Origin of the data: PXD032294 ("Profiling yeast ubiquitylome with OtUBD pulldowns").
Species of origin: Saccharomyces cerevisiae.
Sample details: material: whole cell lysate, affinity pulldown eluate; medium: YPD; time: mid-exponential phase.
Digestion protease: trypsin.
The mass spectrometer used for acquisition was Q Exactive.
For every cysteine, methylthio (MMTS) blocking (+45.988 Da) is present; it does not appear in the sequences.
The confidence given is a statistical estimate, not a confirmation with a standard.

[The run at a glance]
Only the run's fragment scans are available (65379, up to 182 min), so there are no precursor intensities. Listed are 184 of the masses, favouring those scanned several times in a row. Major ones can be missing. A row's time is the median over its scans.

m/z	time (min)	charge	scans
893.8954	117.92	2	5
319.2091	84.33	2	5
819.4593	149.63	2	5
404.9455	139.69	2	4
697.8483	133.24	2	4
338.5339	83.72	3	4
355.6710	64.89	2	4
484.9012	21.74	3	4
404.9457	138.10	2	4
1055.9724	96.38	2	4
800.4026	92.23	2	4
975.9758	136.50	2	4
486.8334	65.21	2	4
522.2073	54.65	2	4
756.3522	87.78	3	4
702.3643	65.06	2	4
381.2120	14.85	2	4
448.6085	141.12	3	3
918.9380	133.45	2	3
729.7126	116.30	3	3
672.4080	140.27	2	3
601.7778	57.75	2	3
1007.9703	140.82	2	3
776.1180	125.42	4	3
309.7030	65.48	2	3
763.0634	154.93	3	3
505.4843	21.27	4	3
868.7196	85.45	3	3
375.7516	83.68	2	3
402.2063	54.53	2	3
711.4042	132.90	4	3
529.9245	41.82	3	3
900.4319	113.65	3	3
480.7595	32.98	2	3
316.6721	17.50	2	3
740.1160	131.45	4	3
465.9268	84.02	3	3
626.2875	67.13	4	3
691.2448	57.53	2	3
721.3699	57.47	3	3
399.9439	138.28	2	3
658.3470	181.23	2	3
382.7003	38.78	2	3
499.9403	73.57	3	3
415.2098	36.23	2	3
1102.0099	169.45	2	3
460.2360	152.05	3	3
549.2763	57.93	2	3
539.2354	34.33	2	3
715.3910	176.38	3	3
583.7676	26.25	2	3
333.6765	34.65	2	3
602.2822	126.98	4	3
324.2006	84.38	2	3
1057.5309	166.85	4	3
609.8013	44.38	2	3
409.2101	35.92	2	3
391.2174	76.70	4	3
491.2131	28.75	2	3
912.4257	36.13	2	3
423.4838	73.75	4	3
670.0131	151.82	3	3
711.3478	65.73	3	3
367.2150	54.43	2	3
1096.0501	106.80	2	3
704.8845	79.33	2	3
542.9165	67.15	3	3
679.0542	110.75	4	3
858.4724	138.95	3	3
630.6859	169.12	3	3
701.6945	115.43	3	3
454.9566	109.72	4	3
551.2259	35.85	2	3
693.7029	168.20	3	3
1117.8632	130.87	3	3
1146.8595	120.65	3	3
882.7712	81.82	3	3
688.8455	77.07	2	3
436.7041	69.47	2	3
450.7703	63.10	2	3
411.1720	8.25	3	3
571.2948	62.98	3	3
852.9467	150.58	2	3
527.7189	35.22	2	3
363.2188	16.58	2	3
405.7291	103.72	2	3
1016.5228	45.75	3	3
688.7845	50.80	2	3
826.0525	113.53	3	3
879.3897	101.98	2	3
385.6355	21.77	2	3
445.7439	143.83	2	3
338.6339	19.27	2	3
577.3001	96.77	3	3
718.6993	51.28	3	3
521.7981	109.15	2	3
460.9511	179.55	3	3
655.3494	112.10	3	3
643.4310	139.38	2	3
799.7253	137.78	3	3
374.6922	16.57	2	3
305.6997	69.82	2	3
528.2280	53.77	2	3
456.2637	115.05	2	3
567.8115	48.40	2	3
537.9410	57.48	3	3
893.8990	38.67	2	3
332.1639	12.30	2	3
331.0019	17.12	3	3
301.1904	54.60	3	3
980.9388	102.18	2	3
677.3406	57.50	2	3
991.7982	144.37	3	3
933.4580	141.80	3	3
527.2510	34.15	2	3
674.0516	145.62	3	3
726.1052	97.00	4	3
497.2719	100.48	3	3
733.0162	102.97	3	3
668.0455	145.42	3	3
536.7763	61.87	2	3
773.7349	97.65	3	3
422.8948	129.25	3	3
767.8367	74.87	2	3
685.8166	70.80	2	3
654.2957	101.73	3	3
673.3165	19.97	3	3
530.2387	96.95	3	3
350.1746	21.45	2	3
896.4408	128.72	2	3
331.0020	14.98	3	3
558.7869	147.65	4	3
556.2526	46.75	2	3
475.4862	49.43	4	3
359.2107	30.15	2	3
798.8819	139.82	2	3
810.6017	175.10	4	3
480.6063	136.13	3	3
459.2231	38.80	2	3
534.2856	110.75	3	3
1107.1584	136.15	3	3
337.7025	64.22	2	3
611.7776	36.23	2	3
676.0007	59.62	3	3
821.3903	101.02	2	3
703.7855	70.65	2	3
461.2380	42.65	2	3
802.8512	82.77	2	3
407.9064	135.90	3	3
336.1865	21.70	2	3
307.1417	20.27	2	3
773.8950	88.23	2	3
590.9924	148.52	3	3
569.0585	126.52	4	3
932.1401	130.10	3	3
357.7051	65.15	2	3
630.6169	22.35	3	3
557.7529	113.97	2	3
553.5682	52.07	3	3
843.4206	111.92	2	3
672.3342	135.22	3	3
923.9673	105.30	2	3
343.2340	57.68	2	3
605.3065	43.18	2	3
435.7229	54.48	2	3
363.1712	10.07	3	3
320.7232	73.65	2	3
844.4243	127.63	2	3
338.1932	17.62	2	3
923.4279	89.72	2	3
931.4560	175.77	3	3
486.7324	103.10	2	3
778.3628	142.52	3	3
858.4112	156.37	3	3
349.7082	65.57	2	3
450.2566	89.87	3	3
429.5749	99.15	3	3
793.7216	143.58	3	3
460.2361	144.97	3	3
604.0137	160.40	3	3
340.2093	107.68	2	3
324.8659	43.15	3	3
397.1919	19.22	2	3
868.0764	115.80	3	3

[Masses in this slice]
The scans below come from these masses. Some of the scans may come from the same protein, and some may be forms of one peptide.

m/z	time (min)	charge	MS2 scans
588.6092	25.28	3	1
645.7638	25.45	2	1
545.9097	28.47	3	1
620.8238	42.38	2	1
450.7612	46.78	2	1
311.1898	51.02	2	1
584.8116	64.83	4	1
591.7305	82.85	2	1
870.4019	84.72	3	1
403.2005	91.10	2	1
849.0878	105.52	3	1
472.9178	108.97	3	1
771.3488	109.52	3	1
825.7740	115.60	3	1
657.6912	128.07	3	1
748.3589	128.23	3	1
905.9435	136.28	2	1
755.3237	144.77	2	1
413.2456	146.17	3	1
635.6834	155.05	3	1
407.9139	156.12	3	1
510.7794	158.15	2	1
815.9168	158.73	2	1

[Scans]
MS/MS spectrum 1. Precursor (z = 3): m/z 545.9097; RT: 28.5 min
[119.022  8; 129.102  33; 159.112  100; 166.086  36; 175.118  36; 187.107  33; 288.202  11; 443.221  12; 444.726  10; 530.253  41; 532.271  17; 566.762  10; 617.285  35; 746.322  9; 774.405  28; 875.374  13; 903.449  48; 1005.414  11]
Annotated peaks: {"175.118": "y1", "530.253": "y4", "566.762": "y9^2", "617.285": "y5", "746.322": "y6", "875.374": "y7"}
What it could be:
* VM[+15.9949]EQKEEESPEER (99%)
Protein: General negative regulator of transcription subunit 3 (NOT3, P06102)

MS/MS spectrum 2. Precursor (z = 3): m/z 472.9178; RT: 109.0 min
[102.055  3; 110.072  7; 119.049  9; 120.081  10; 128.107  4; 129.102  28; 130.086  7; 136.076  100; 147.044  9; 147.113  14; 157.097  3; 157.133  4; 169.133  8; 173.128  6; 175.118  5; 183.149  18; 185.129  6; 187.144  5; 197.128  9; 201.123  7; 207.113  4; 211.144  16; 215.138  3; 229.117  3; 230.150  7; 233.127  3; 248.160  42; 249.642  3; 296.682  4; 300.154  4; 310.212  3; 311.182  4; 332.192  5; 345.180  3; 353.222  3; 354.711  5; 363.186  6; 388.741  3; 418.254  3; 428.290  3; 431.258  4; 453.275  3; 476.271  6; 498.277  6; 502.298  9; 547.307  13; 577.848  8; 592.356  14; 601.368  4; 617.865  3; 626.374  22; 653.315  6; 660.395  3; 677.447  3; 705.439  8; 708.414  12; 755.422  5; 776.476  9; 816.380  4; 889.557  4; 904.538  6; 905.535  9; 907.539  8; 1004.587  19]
Annotated peaks: {"129.102": "y1-H2O", "130.086": "y1-NH3", "136.076": "Y immonium", "147.113": "y1", "332.192": "y3", "431.258": "y4", "502.298": "y5", "601.368": "y6", "653.315": "b5", "816.380": "b6"}
What it could be:
* KLYCVYVAVGQK (99%)
Protein: ATP synthase subunit alpha, mitochondrial (ATP1, P07251)

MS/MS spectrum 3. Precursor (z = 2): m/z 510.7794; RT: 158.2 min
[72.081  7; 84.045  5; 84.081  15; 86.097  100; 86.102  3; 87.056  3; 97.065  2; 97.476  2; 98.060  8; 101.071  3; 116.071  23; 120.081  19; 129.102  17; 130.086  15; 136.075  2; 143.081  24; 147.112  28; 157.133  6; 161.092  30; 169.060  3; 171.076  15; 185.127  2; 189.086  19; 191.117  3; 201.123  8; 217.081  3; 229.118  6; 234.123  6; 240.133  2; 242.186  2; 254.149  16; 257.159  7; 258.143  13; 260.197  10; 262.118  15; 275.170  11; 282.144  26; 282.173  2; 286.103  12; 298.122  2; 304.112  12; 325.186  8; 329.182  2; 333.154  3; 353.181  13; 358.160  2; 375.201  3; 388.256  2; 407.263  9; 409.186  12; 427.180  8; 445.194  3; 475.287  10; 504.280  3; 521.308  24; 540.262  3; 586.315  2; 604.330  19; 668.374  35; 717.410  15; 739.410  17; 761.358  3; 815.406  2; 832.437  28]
Annotated peaks: {"84.045": "a1", "84.081": "K-NH3 immonium", "86.097": "L/I immonium", "87.056": "N immonium", "101.071": "Q immonium", "120.081": "F immonium", "129.102": "y1-H2O", "130.086": "y1-NH3", "147.112": "y1", "157.133": "internal-LA-CO", "169.060": "b2", "185.127": "internal-LA", "234.123": "internal-FN-CO", "242.186": "y2-H2O", "254.149": "a3", "260.197": "y2", "262.118": "internal-FN", "282.144": "b3", "325.186": "a4", "333.154": "internal-AFN", "353.181": "b4", "375.201": "internal-NFL", "407.263": "y3", "409.186": "internal-FNF", "504.280": "y4-NH3", "521.308": "y4", "668.374": "y5", "739.410": "y6", "761.358": "b7"}
What it could be:
* [-17.0265]-QGLAFNFLK (99%)
Protein: U3 small nucleolar RNA-associated protein 20 (UTP20, P35194)

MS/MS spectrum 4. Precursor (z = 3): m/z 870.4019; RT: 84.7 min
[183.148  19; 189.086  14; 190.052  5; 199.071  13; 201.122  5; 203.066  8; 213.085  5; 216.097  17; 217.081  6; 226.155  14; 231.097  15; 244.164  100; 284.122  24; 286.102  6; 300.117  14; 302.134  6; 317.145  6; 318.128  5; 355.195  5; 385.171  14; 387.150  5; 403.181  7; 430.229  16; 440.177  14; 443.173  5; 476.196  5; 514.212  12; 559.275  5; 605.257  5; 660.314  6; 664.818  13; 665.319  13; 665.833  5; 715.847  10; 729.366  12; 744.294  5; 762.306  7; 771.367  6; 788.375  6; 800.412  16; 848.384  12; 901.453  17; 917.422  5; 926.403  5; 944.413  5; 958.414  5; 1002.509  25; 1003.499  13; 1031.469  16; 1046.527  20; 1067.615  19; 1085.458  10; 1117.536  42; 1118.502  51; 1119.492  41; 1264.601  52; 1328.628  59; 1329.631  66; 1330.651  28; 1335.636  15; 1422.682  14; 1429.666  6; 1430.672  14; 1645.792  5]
Annotated peaks: none made
What it could be: none found

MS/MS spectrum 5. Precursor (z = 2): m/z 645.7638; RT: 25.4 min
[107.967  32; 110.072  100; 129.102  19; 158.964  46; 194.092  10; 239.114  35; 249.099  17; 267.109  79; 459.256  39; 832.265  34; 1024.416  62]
Annotated peaks: {"110.072": "H immonium", "129.102": "y1-H2O", "239.114": "a2", "249.099": "b2-H2O", "267.109": "b2", "459.256": "y4", "832.265": "b7", "1024.416": "y9"}
What it could be:
* HESCTNNPSQK (60%)
Protein: General negative regulator of transcription subunit 3 (NOT3, P06102), if the peptide is right

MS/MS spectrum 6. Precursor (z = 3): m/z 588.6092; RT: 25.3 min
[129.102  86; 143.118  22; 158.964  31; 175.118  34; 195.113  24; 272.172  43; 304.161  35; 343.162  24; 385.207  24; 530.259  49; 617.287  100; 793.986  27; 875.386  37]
Compared with scan 1, this peptide measures about 128.10 Da heavier. Recurring here: scan 1's y1, y4 and y5.
Annotated peaks: {"175.118": "y1", "304.161": "y2", "530.259": "y4", "617.287": "y5"}
What it could be:
* KVM[+15.9949]EQKEEESPEER (90%)
Protein: General negative regulator of transcription subunit 3 (NOT3, P06102)

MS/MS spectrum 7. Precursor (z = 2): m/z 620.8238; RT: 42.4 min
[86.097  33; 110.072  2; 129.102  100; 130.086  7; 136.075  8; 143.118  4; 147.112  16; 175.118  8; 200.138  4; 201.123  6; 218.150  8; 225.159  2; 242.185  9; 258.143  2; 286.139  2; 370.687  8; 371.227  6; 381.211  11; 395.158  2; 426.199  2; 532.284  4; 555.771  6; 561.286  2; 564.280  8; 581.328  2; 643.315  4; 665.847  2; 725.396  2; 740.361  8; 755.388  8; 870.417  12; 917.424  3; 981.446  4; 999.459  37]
Annotated peaks: {"86.097": "L/I immonium", "129.102": "y1-H2O", "130.086": "y1-NH3", "136.075": "Y immonium", "147.112": "y1", "200.138": "y2-H2O", "201.123": "y2-NH3", "218.150": "y2", "225.159": "b2-NH3", "242.185": "b2", "258.143": "internal-KE", "371.227": "b3", "381.211": "y3", "555.771": "y10-NH3^2", "564.280": "y10^2", "581.328": "y5", "755.388": "y7", "870.417": "y8", "981.446": "y9-H2O", "999.459": "y9"}
What it could be:
* LKEDSSSIYAK (99%)
Protein: General negative regulator of transcription subunit 3 (NOT3, P06102)

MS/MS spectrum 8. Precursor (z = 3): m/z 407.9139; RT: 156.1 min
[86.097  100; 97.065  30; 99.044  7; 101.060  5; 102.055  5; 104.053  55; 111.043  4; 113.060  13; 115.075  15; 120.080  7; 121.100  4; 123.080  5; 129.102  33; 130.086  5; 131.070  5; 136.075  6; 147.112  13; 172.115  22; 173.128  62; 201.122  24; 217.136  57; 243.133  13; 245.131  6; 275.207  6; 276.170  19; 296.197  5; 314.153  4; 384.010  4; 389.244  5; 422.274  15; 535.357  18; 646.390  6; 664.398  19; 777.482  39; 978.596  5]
Annotated peaks: {"86.097": "L/I immonium", "102.055": "E immonium", "104.053": "M immonium", "120.080": "F immonium", "129.102": "y1-H2O", "130.086": "y1-NH3", "147.112": "y1", "173.128": "internal-LS-CO", "201.122": "internal-LS", "217.136": "a2", "243.133": "internal-LE", "245.131": "b2", "275.207": "y2", "276.170": "internal-FK", "314.153": "b3-H2O", "389.244": "y6^2", "422.274": "y3", "535.357": "y4", "646.390": "y5-H2O", "664.398": "y5", "777.482": "y6"}
What it could be:
* MLSILEIFKK (99%)
Protein: Ribonucleases P/MRP protein subunit POP6 (POP6, P53218)

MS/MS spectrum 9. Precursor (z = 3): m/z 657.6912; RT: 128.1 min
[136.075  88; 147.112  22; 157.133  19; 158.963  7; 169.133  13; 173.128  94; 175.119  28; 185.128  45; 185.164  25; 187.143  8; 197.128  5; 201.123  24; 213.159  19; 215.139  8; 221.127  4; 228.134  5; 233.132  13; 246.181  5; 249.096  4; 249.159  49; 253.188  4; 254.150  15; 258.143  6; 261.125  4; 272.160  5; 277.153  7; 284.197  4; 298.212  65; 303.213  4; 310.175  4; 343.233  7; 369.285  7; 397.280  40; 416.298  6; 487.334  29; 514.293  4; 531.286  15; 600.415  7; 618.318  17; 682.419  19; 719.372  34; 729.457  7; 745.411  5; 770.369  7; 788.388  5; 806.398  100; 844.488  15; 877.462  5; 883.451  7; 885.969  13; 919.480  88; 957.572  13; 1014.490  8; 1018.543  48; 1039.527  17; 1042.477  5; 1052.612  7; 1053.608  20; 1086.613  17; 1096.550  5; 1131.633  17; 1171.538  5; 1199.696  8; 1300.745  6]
Annotated peaks: {"173.128": "a2", "175.119": "y1", "201.123": "b2", "258.143": "b3", "298.212": "internal-LAI", "303.213": "y2", "416.298": "y3", "487.334": "y4", "600.415": "y5", "729.457": "y6", "844.488": "y7", "877.462": "y15-NH3^2", "885.969": "y15^2", "957.572": "y8", "1014.490": "b9", "1086.613": "y9", "1199.696": "y10", "1300.745": "y11"}
What it could be:
* SIGFEHTIELDELAIKR (99%)
Protein: U3 small nucleolar RNA-associated protein 20 (UTP20, P35194)

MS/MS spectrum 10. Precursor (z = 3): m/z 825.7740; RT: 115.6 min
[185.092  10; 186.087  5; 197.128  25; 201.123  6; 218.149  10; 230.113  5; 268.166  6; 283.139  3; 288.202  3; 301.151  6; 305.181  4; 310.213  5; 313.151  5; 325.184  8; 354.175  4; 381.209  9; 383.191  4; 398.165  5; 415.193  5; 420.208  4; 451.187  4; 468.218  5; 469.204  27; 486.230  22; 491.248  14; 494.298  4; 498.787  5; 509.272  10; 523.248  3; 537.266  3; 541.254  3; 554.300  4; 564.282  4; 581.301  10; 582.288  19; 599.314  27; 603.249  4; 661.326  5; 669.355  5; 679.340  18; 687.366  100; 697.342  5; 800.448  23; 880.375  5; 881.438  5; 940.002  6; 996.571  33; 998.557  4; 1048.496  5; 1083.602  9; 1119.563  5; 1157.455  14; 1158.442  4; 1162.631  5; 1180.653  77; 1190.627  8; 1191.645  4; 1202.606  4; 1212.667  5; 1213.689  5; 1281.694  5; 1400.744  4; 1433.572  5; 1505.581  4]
Annotated peaks: {"185.092": "internal-PS", "186.087": "b2", "197.128": "internal-PV", "230.113": "internal-ATG", "268.166": "internal-PVA", "301.151": "internal-ATGA", "305.181": "y3", "310.213": "internal-IPV", "313.151": "internal-AGPS", "325.184": "internal-PVAG", "381.209": "internal-PSPV", "383.191": "internal-TPSP", "398.165": "b5-NH3", "415.193": "b5", "420.208": "y4", "468.218": "b6-H2O", "469.204": "b6-NH3", "486.230": "b6", "491.248": "y5", "494.298": "internal-PSPVI", "498.787": "y10^2", "509.272": "internal-PVAGPS", "581.301": "b7-H2O", "582.288": "b7-NH3", "599.314": "b7", "669.355": "y7-H2O", "679.340": "b8-NH3", "687.366": "y7", "800.448": "y8", "996.571": "y10", "1083.602": "y11", "1180.653": "y12", "1281.694": "y13"}
What it could be:
* NATGAAIPVAGPSSTPSPVIPVADASK (99%)
Protein: General negative regulator of transcription subunit 3 (NOT3, P06102)

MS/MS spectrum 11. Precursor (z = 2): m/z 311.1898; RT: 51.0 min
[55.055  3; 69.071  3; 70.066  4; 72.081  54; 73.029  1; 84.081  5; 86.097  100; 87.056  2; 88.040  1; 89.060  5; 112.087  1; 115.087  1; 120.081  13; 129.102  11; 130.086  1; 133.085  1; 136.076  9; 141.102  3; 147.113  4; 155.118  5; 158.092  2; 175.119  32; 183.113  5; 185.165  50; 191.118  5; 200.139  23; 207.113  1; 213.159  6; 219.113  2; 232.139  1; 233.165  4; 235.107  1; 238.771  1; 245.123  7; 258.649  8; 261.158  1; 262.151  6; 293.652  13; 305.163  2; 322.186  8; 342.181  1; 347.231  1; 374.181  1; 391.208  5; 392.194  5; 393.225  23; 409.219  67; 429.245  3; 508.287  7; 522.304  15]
Annotated peaks: none made
What it could be: unknown

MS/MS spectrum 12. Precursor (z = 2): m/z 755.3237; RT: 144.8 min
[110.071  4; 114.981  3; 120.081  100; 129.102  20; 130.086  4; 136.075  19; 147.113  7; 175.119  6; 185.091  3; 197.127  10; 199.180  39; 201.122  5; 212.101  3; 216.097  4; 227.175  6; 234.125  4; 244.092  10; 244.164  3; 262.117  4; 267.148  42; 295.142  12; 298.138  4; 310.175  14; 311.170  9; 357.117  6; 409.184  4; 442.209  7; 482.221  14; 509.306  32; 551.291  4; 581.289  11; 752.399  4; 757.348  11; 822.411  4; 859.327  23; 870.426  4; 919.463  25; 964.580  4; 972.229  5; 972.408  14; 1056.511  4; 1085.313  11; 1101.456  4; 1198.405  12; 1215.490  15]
Annotated peaks: {"120.081": "F immonium", "129.102": "y1-H2O", "130.086": "y1-NH3", "136.075": "Y immonium", "147.113": "y1", "216.097": "internal-NE-CO", "244.092": "internal-NE", "262.117": "internal-FN", "267.148": "a2", "295.142": "b2", "310.175": "y2", "409.184": "b3", "482.221": "y4", "581.289": "y5", "859.327": "y7", "972.408": "y8", "1101.456": "y9", "1215.490": "y10"}
What it could be:
* FFNEICEVGDYK (99%)
Protein: General negative regulator of transcription subunit 3 (NOT3, P06102)

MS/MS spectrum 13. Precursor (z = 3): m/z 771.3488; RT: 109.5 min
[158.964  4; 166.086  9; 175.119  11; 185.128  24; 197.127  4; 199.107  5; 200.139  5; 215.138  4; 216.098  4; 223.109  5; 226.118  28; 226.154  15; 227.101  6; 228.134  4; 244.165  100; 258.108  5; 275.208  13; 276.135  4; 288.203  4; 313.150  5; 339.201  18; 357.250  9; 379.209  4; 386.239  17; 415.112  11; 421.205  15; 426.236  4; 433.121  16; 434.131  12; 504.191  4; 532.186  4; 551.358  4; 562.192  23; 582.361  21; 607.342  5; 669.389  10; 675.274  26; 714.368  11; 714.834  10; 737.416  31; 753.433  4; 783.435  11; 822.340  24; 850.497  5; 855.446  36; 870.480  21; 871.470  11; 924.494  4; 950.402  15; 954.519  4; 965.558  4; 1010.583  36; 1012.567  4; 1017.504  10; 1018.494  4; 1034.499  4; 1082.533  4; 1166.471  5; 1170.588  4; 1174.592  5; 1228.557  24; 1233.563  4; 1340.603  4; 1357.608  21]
Annotated peaks: {"226.154": "y2-H2O", "244.165": "y2", "313.150": "internal-SPQ", "339.201": "internal-PQI", "357.250": "y3", "379.209": "internal-HQL", "426.236": "internal-SPQI", "434.131": "b3", "562.192": "b4", "582.361": "y5", "669.389": "y6", "675.274": "b5", "783.435": "y7", "822.340": "b6", "950.402": "b7", "1017.504": "y9", "1166.471": "b9"}
What it could be:
* FCHQLFQESEM[+15.9949]SNSPQIPK (90%)
Protein: U3 small nucleolar RNA-associated protein 20 (UTP20, P35194)

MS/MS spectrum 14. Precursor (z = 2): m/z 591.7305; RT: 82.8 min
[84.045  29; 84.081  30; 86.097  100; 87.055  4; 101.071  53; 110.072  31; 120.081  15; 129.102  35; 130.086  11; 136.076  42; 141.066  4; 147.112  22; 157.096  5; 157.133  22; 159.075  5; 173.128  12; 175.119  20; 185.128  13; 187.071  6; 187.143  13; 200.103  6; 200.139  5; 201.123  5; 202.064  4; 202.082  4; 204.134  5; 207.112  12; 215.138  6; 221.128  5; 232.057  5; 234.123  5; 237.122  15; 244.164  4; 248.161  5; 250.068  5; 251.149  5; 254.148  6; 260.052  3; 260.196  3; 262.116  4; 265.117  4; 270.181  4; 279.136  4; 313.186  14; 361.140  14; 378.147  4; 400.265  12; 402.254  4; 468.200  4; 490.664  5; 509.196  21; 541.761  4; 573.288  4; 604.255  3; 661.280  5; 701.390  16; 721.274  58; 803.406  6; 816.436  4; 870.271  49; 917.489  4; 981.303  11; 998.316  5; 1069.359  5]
Annotated peaks: {"84.045": "Q-NH3 immonium", "86.097": "L/I immonium", "101.071": "Q immonium", "157.133": "a2", "175.119": "y1", "185.128": "b2", "313.186": "b3", "361.140": "y6^2", "490.664": "y8-H2O^2", "509.196": "y4", "721.274": "y6", "870.271": "y7", "981.303": "y8-NH3", "1069.359": "y9"}
What it could be:
* LAQCPDCQGR (99%)
Protein: DnaJ-related protein SCJ1 (SCJ1, P25303)

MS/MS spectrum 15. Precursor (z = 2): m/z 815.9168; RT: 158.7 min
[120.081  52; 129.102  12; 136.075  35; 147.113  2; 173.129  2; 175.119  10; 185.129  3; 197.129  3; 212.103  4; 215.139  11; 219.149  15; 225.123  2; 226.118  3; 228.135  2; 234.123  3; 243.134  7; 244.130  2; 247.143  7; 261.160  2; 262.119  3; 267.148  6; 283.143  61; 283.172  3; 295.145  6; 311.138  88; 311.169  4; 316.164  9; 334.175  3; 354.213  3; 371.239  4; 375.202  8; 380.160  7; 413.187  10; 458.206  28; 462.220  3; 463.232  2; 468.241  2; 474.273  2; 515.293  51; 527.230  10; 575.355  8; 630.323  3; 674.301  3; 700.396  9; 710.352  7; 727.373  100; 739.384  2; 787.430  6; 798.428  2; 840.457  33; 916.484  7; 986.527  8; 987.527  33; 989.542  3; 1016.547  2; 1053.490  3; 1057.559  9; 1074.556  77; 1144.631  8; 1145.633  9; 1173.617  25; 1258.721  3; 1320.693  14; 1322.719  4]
Annotated peaks: {"120.081": "F immonium", "136.075": "Y immonium", "175.119": "y1", "197.129": "internal-PV", "219.149": "internal-FV-CO", "247.143": "internal-FV", "261.160": "internal-FI", "267.148": "internal-FF-CO", "283.143": "a2", "295.145": "internal-FF", "311.138": "b2", "316.164": "internal-FVS-H2O", "334.175": "internal-FVS", "354.213": "y3-NH3", "371.239": "y3", "458.206": "b3", "515.293": "y5", "630.323": "y6", "710.352": "y7-NH3", "727.373": "y7", "840.457": "y8", "987.527": "y9", "1074.556": "y10", "1173.617": "y11", "1320.693": "y12"}
What it could be:
* YFFVSFIPDGSPVR (99%)
Protein: Twinfilin-1 (TWF1, P53250)

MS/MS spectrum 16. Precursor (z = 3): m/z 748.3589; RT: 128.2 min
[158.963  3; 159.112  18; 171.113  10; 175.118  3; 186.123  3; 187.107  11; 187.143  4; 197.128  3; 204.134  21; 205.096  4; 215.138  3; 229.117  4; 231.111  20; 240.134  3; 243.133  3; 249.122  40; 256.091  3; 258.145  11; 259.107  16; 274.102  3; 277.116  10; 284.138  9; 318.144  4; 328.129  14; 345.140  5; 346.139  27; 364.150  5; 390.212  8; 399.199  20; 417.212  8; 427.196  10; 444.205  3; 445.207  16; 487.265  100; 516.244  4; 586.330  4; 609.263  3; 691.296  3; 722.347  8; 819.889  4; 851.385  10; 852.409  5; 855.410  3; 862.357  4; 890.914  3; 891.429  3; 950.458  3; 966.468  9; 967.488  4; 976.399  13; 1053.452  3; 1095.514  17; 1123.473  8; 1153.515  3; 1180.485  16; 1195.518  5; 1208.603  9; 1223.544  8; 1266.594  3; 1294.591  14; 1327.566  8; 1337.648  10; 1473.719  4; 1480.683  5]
Annotated peaks: {"171.113": "internal-VA", "186.123": "y2-H2O", "187.107": "y2-NH3", "197.128": "internal-VP", "204.134": "y2", "215.138": "internal-EL-CO", "229.117": "internal-VE", "240.134": "internal-SVA-H2O", "243.133": "internal-EL", "249.122": "a2", "256.091": "internal-ASD-H2O", "258.145": "internal-SVA", "259.107": "b2-H2O", "274.102": "internal-ASD", "277.116": "b2", "284.138": "internal-PW", "345.140": "internal-AASD", "346.139": "b3-H2O", "364.150": "b3", "390.212": "y3", "445.207": "b4-H2O", "487.265": "y4", "516.244": "b5-H2O", "586.330": "y5", "819.889": "y14^2", "855.410": "y15^2", "890.914": "y16^2", "966.468": "y8", "1095.514": "y9", "1208.603": "y10", "1337.648": "y11"}
What it could be:
* EFSVAASDVELENEHVPWGK (99%)
Protein: Choline transporter (HNM1, P19807)

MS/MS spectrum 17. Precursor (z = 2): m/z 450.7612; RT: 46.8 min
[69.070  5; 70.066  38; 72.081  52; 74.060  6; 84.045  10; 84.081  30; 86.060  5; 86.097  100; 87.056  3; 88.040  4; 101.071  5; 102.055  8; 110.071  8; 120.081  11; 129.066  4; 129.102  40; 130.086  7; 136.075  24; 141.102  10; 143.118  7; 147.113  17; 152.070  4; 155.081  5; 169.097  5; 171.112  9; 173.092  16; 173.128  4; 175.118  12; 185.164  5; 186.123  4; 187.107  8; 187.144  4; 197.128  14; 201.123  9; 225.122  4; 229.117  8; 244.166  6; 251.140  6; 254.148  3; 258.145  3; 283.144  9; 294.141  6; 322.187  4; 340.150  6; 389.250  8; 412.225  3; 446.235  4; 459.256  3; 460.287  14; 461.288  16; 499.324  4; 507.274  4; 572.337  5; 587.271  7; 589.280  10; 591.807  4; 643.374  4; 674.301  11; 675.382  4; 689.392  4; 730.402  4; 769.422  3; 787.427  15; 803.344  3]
Annotated peaks: {"70.066": "P immonium", "74.060": "T immonium", "84.081": "K-NH3 immonium", "86.097": "L/I immonium", "87.056": "N immonium", "129.102": "y1-H2O", "130.086": "y1-NH3", "143.118": "a2", "147.113": "y1", "171.112": "b2", "244.166": "y2", "258.145": "b3", "322.187": "y6^2", "459.256": "y4", "572.337": "y5", "643.374": "y6", "730.402": "y7", "769.422": "y8-H2O", "787.427": "y8"}
What it could be:
* IGSALNTPK (99%)
Protein: General negative regulator of transcription subunit 3 (NOT3, P06102)

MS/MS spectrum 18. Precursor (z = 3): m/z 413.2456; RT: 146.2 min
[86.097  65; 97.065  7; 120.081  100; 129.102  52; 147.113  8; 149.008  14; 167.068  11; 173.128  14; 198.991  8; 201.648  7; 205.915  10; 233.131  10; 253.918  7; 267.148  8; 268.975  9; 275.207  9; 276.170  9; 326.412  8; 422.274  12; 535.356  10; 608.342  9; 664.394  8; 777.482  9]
Against scan 8, this peptide measures about 16.00 Da heavier. The peaks in common include scan 8's y1, y2, y3, y4, y5 and y6.
Annotated peaks: {"86.097": "L/I immonium", "120.081": "F immonium", "129.102": "y1-H2O", "147.113": "y1", "233.131": "a2", "275.207": "y2", "276.170": "internal-FK", "422.274": "y3", "535.356": "y4", "664.394": "y5", "777.482": "y6"}
What it could be:
* M[+15.9949]LSILEIFKK (98%)
Protein: Ribonucleases P/MRP protein subunit POP6 (POP6, P53218)

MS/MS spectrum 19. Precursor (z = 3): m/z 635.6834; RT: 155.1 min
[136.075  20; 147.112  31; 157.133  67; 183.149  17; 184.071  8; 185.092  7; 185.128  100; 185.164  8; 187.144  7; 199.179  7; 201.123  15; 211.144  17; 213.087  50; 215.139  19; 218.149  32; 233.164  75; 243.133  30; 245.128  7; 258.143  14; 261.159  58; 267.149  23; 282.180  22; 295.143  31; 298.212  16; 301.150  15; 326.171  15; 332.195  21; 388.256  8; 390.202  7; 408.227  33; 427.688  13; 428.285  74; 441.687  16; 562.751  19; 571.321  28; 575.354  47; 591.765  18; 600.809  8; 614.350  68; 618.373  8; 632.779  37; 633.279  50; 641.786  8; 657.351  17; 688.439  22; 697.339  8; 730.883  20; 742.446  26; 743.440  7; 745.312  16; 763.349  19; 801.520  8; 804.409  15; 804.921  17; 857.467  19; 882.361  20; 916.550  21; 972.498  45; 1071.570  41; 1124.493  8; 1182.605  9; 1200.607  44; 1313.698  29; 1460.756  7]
Annotated peaks: {"147.112": "y1", "157.133": "a2", "185.128": "b2", "258.143": "y2-NH3", "298.212": "b3", "332.195": "internal-ALF", "388.256": "y3", "390.202": "internal-FLE", "408.227": "internal-LFF", "600.809": "y10^2", "614.350": "y5", "657.351": "y11^2", "730.883": "y12^2", "742.446": "y6", "804.409": "y13^2", "857.467": "y7", "972.498": "y8", "1071.570": "y9", "1182.605": "y10-H2O", "1200.607": "y10", "1313.698": "y11", "1460.756": "y12"}
What it could be:
* IALFFLEVDDKPELQK (99%)
Protein: U3 small nucleolar RNA-associated protein 20 (UTP20, P35194)

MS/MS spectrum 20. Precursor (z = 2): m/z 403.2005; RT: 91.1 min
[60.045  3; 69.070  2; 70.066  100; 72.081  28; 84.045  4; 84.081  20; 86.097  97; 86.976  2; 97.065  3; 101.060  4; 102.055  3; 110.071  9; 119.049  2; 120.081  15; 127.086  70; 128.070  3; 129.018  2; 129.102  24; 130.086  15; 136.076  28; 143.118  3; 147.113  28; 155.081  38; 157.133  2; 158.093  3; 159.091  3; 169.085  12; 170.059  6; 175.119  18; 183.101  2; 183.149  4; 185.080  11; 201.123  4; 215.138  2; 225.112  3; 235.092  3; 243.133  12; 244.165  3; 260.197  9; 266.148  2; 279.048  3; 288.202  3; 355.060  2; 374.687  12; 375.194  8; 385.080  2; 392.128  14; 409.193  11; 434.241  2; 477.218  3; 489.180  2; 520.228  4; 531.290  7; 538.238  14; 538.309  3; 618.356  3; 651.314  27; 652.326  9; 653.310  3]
Annotated peaks: {"70.066": "P immonium", "84.045": "E-H2O immonium", "84.081": "K-NH3 immonium", "86.097": "L/I immonium", "102.055": "E immonium", "127.086": "a2", "129.102": "y1-H2O", "130.086": "y1-NH3", "147.113": "y1", "155.081": "b2", "215.138": "internal-LE-CO", "243.133": "internal-LE", "260.197": "y2", "279.048": "internal-EC", "374.687": "y6^2", "392.128": "internal-LEC", "409.193": "y3", "489.180": "internal-PLEC", "520.228": "y4-H2O", "538.238": "y4", "651.314": "y5"}
What it could be:
* GPLECIK (99%)
Protein: Mitochondrial glycine transporter YMC1 (YMC1, P32331)

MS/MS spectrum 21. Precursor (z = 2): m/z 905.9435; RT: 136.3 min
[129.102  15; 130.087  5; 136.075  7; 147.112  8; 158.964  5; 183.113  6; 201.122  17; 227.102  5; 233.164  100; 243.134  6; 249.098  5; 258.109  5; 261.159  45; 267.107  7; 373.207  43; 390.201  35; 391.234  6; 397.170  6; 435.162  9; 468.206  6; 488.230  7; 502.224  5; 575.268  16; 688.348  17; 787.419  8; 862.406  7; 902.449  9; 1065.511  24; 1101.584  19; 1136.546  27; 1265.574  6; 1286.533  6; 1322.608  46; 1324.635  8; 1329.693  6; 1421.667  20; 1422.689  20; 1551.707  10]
Annotated peaks: {"129.102": "y1-H2O", "130.087": "y1-NH3", "136.075": "Y immonium", "147.112": "y1", "183.113": "internal-LS-H2O", "201.122": "internal-LS", "227.102": "internal-PE", "233.164": "a2", "243.134": "internal-IE", "258.109": "internal-GEA", "261.159": "b2", "373.207": "y3", "390.201": "b3", "488.230": "y4", "575.268": "y5", "688.348": "y6", "787.419": "y7", "902.449": "y8", "1065.511": "y9", "1136.546": "y10", "1265.574": "y11", "1322.608": "y12", "1421.667": "y13"}
What it could be:
* FIEVGEAYDVLSDPEK (99%)
Protein: DnaJ-related protein SCJ1 (SCJ1, P25303)

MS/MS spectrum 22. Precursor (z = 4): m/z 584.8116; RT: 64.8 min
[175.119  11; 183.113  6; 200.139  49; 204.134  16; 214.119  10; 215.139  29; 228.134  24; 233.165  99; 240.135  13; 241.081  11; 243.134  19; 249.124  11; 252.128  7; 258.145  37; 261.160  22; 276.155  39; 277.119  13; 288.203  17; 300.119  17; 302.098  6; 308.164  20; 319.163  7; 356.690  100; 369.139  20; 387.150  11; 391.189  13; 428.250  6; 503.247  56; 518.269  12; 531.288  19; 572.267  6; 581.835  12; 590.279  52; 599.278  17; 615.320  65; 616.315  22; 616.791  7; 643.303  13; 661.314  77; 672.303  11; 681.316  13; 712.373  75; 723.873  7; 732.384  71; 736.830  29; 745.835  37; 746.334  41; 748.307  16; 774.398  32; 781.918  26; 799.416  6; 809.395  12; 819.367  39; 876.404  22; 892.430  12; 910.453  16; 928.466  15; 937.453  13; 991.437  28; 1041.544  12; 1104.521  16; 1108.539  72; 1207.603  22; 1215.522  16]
Annotated peaks: {"200.139": "a2", "204.134": "y2", "228.134": "b2", "252.128": "y5^2", "300.119": "internal-PSD", "302.098": "internal-GED", "319.163": "y3", "387.150": "internal-SPSD", "503.247": "y5", "572.267": "y6-H2O", "581.835": "b11^2", "590.279": "y6", "643.303": "y7-H2O", "661.314": "y7", "723.873": "b14-NH3^2", "732.384": "b14^2", "774.398": "y8", "781.918": "b15^2"}
What it could be:
* NIKPGTRPVAQGEDVIASPSDGK (90%)
Protein: Phosphatidylserine decarboxylase proenzyme 1, mitochondrial (PSD1, P39006)
Likely interfering peptide: LFEEQLDKNNEDEK (3+, m/z 584.28): b2 261.160, y2 276.155, y6 748.307, y7 876.404, y8 991.437, y9 1104.521

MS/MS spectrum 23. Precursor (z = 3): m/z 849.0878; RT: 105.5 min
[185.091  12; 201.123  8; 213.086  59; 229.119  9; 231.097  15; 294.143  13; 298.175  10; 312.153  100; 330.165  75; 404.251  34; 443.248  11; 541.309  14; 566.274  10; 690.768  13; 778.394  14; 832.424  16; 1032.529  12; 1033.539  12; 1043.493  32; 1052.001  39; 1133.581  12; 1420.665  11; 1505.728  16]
Annotated peaks: {"185.091": "internal-PS", "201.123": "internal-TV", "213.086": "b2-H2O", "231.097": "b2", "298.175": "internal-IPS", "312.153": "b3-H2O", "330.165": "b3", "404.251": "y4", "443.248": "b4", "541.309": "y5", "832.424": "y7", "1032.529": "y9", "1033.539": "y9 iso1", "1043.493": "y20-NH3^2", "1052.001": "y20^2", "1133.581": "y10", "1505.728": "y14"}
What it could be:
* ETVIPSLANN[+0.9840]GNNSTSIQYHGISK (75%)
* ETVIPSLAN[+0.9840]NGNNSTSIQYHGISK (10%)
Protein: Ribonucleases P/MRP protein subunit POP6 (POP6, P53218)

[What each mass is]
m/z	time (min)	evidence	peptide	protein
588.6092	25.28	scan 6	KVM[+15.9949]EQKEEESPEER	NOT3
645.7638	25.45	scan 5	HESCTNNPSQK (uncertain)	NOT3, if the peptide is right
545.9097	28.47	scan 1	VM[+15.9949]EQKEEESPEER	NOT3
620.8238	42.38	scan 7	LKEDSSSIYAK	NOT3
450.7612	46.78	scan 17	IGSALNTPK	NOT3
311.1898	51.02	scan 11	unlabelled	-
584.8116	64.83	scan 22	NIKPGTRPVAQGEDVIASPSDGK	PSD1
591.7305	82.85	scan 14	LAQCPDCQGR	SCJ1
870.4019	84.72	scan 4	unlabelled	-
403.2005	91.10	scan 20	GPLECIK	YMC1
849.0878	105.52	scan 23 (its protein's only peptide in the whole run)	ETVIPSLANN[+0.9840]GNNSTSIQYHGISK (uncertain)	POP6 (rests on one peptide)
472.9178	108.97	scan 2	KLYCVYVAVGQK	ATP1
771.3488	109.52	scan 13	FCHQLFQESEM[+15.9949]SNSPQIPK	UTP20
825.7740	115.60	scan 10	NATGAAIPVAGPSSTPSPVIPVADASK	NOT3
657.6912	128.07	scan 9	SIGFEHTIELDELAIKR	UTP20
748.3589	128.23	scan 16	EFSVAASDVELENEHVPWGK	HNM1
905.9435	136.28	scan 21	FIEVGEAYDVLSDPEK	SCJ1
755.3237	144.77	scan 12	FFNEICEVGDYK	NOT3
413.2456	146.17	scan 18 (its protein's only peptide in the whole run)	M[+15.9949]LSILEIFKK	POP6 (rests on one peptide)
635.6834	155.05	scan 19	IALFFLEVDDKPELQK	UTP20
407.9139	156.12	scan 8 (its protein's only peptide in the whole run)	MLSILEIFKK	POP6 (rests on one peptide)
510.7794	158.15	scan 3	[-17.0265]-QGLAFNFLK	UTP20
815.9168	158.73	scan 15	YFFVSFIPDGSPVR	TWF1

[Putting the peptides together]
- Scans 1, 6, 7, 10, 12 and 17: 6 peptides of General negative regulator of transcription subunit 3 (NOT3, P06102). These scans cover residues 291-317, 448-456, 535-548, 685-695 and 751-762 of its 836 residues. Scan 5 may belong here too.
- Scans 3, 9, 13 and 19: 4 peptides of U3 small nucleolar RNA-associated protein 20 (UTP20, P35194). These scans cover residues 432-447, 1814-1832, 1996-2004 and 2171-2187 of its 2493 residues.
- Scans 8, 18 and 23: 2 peptides of Ribonucleases P/MRP protein subunit POP6 (POP6, P53218). These scans cover residues 28-51 and 91-100 of its 158 residues.
- Scans 14 and 21: 2 peptides of DnaJ-related protein SCJ1 (SCJ1, P25303). These scans cover residues 65-80 and 182-191 of its 377 residues.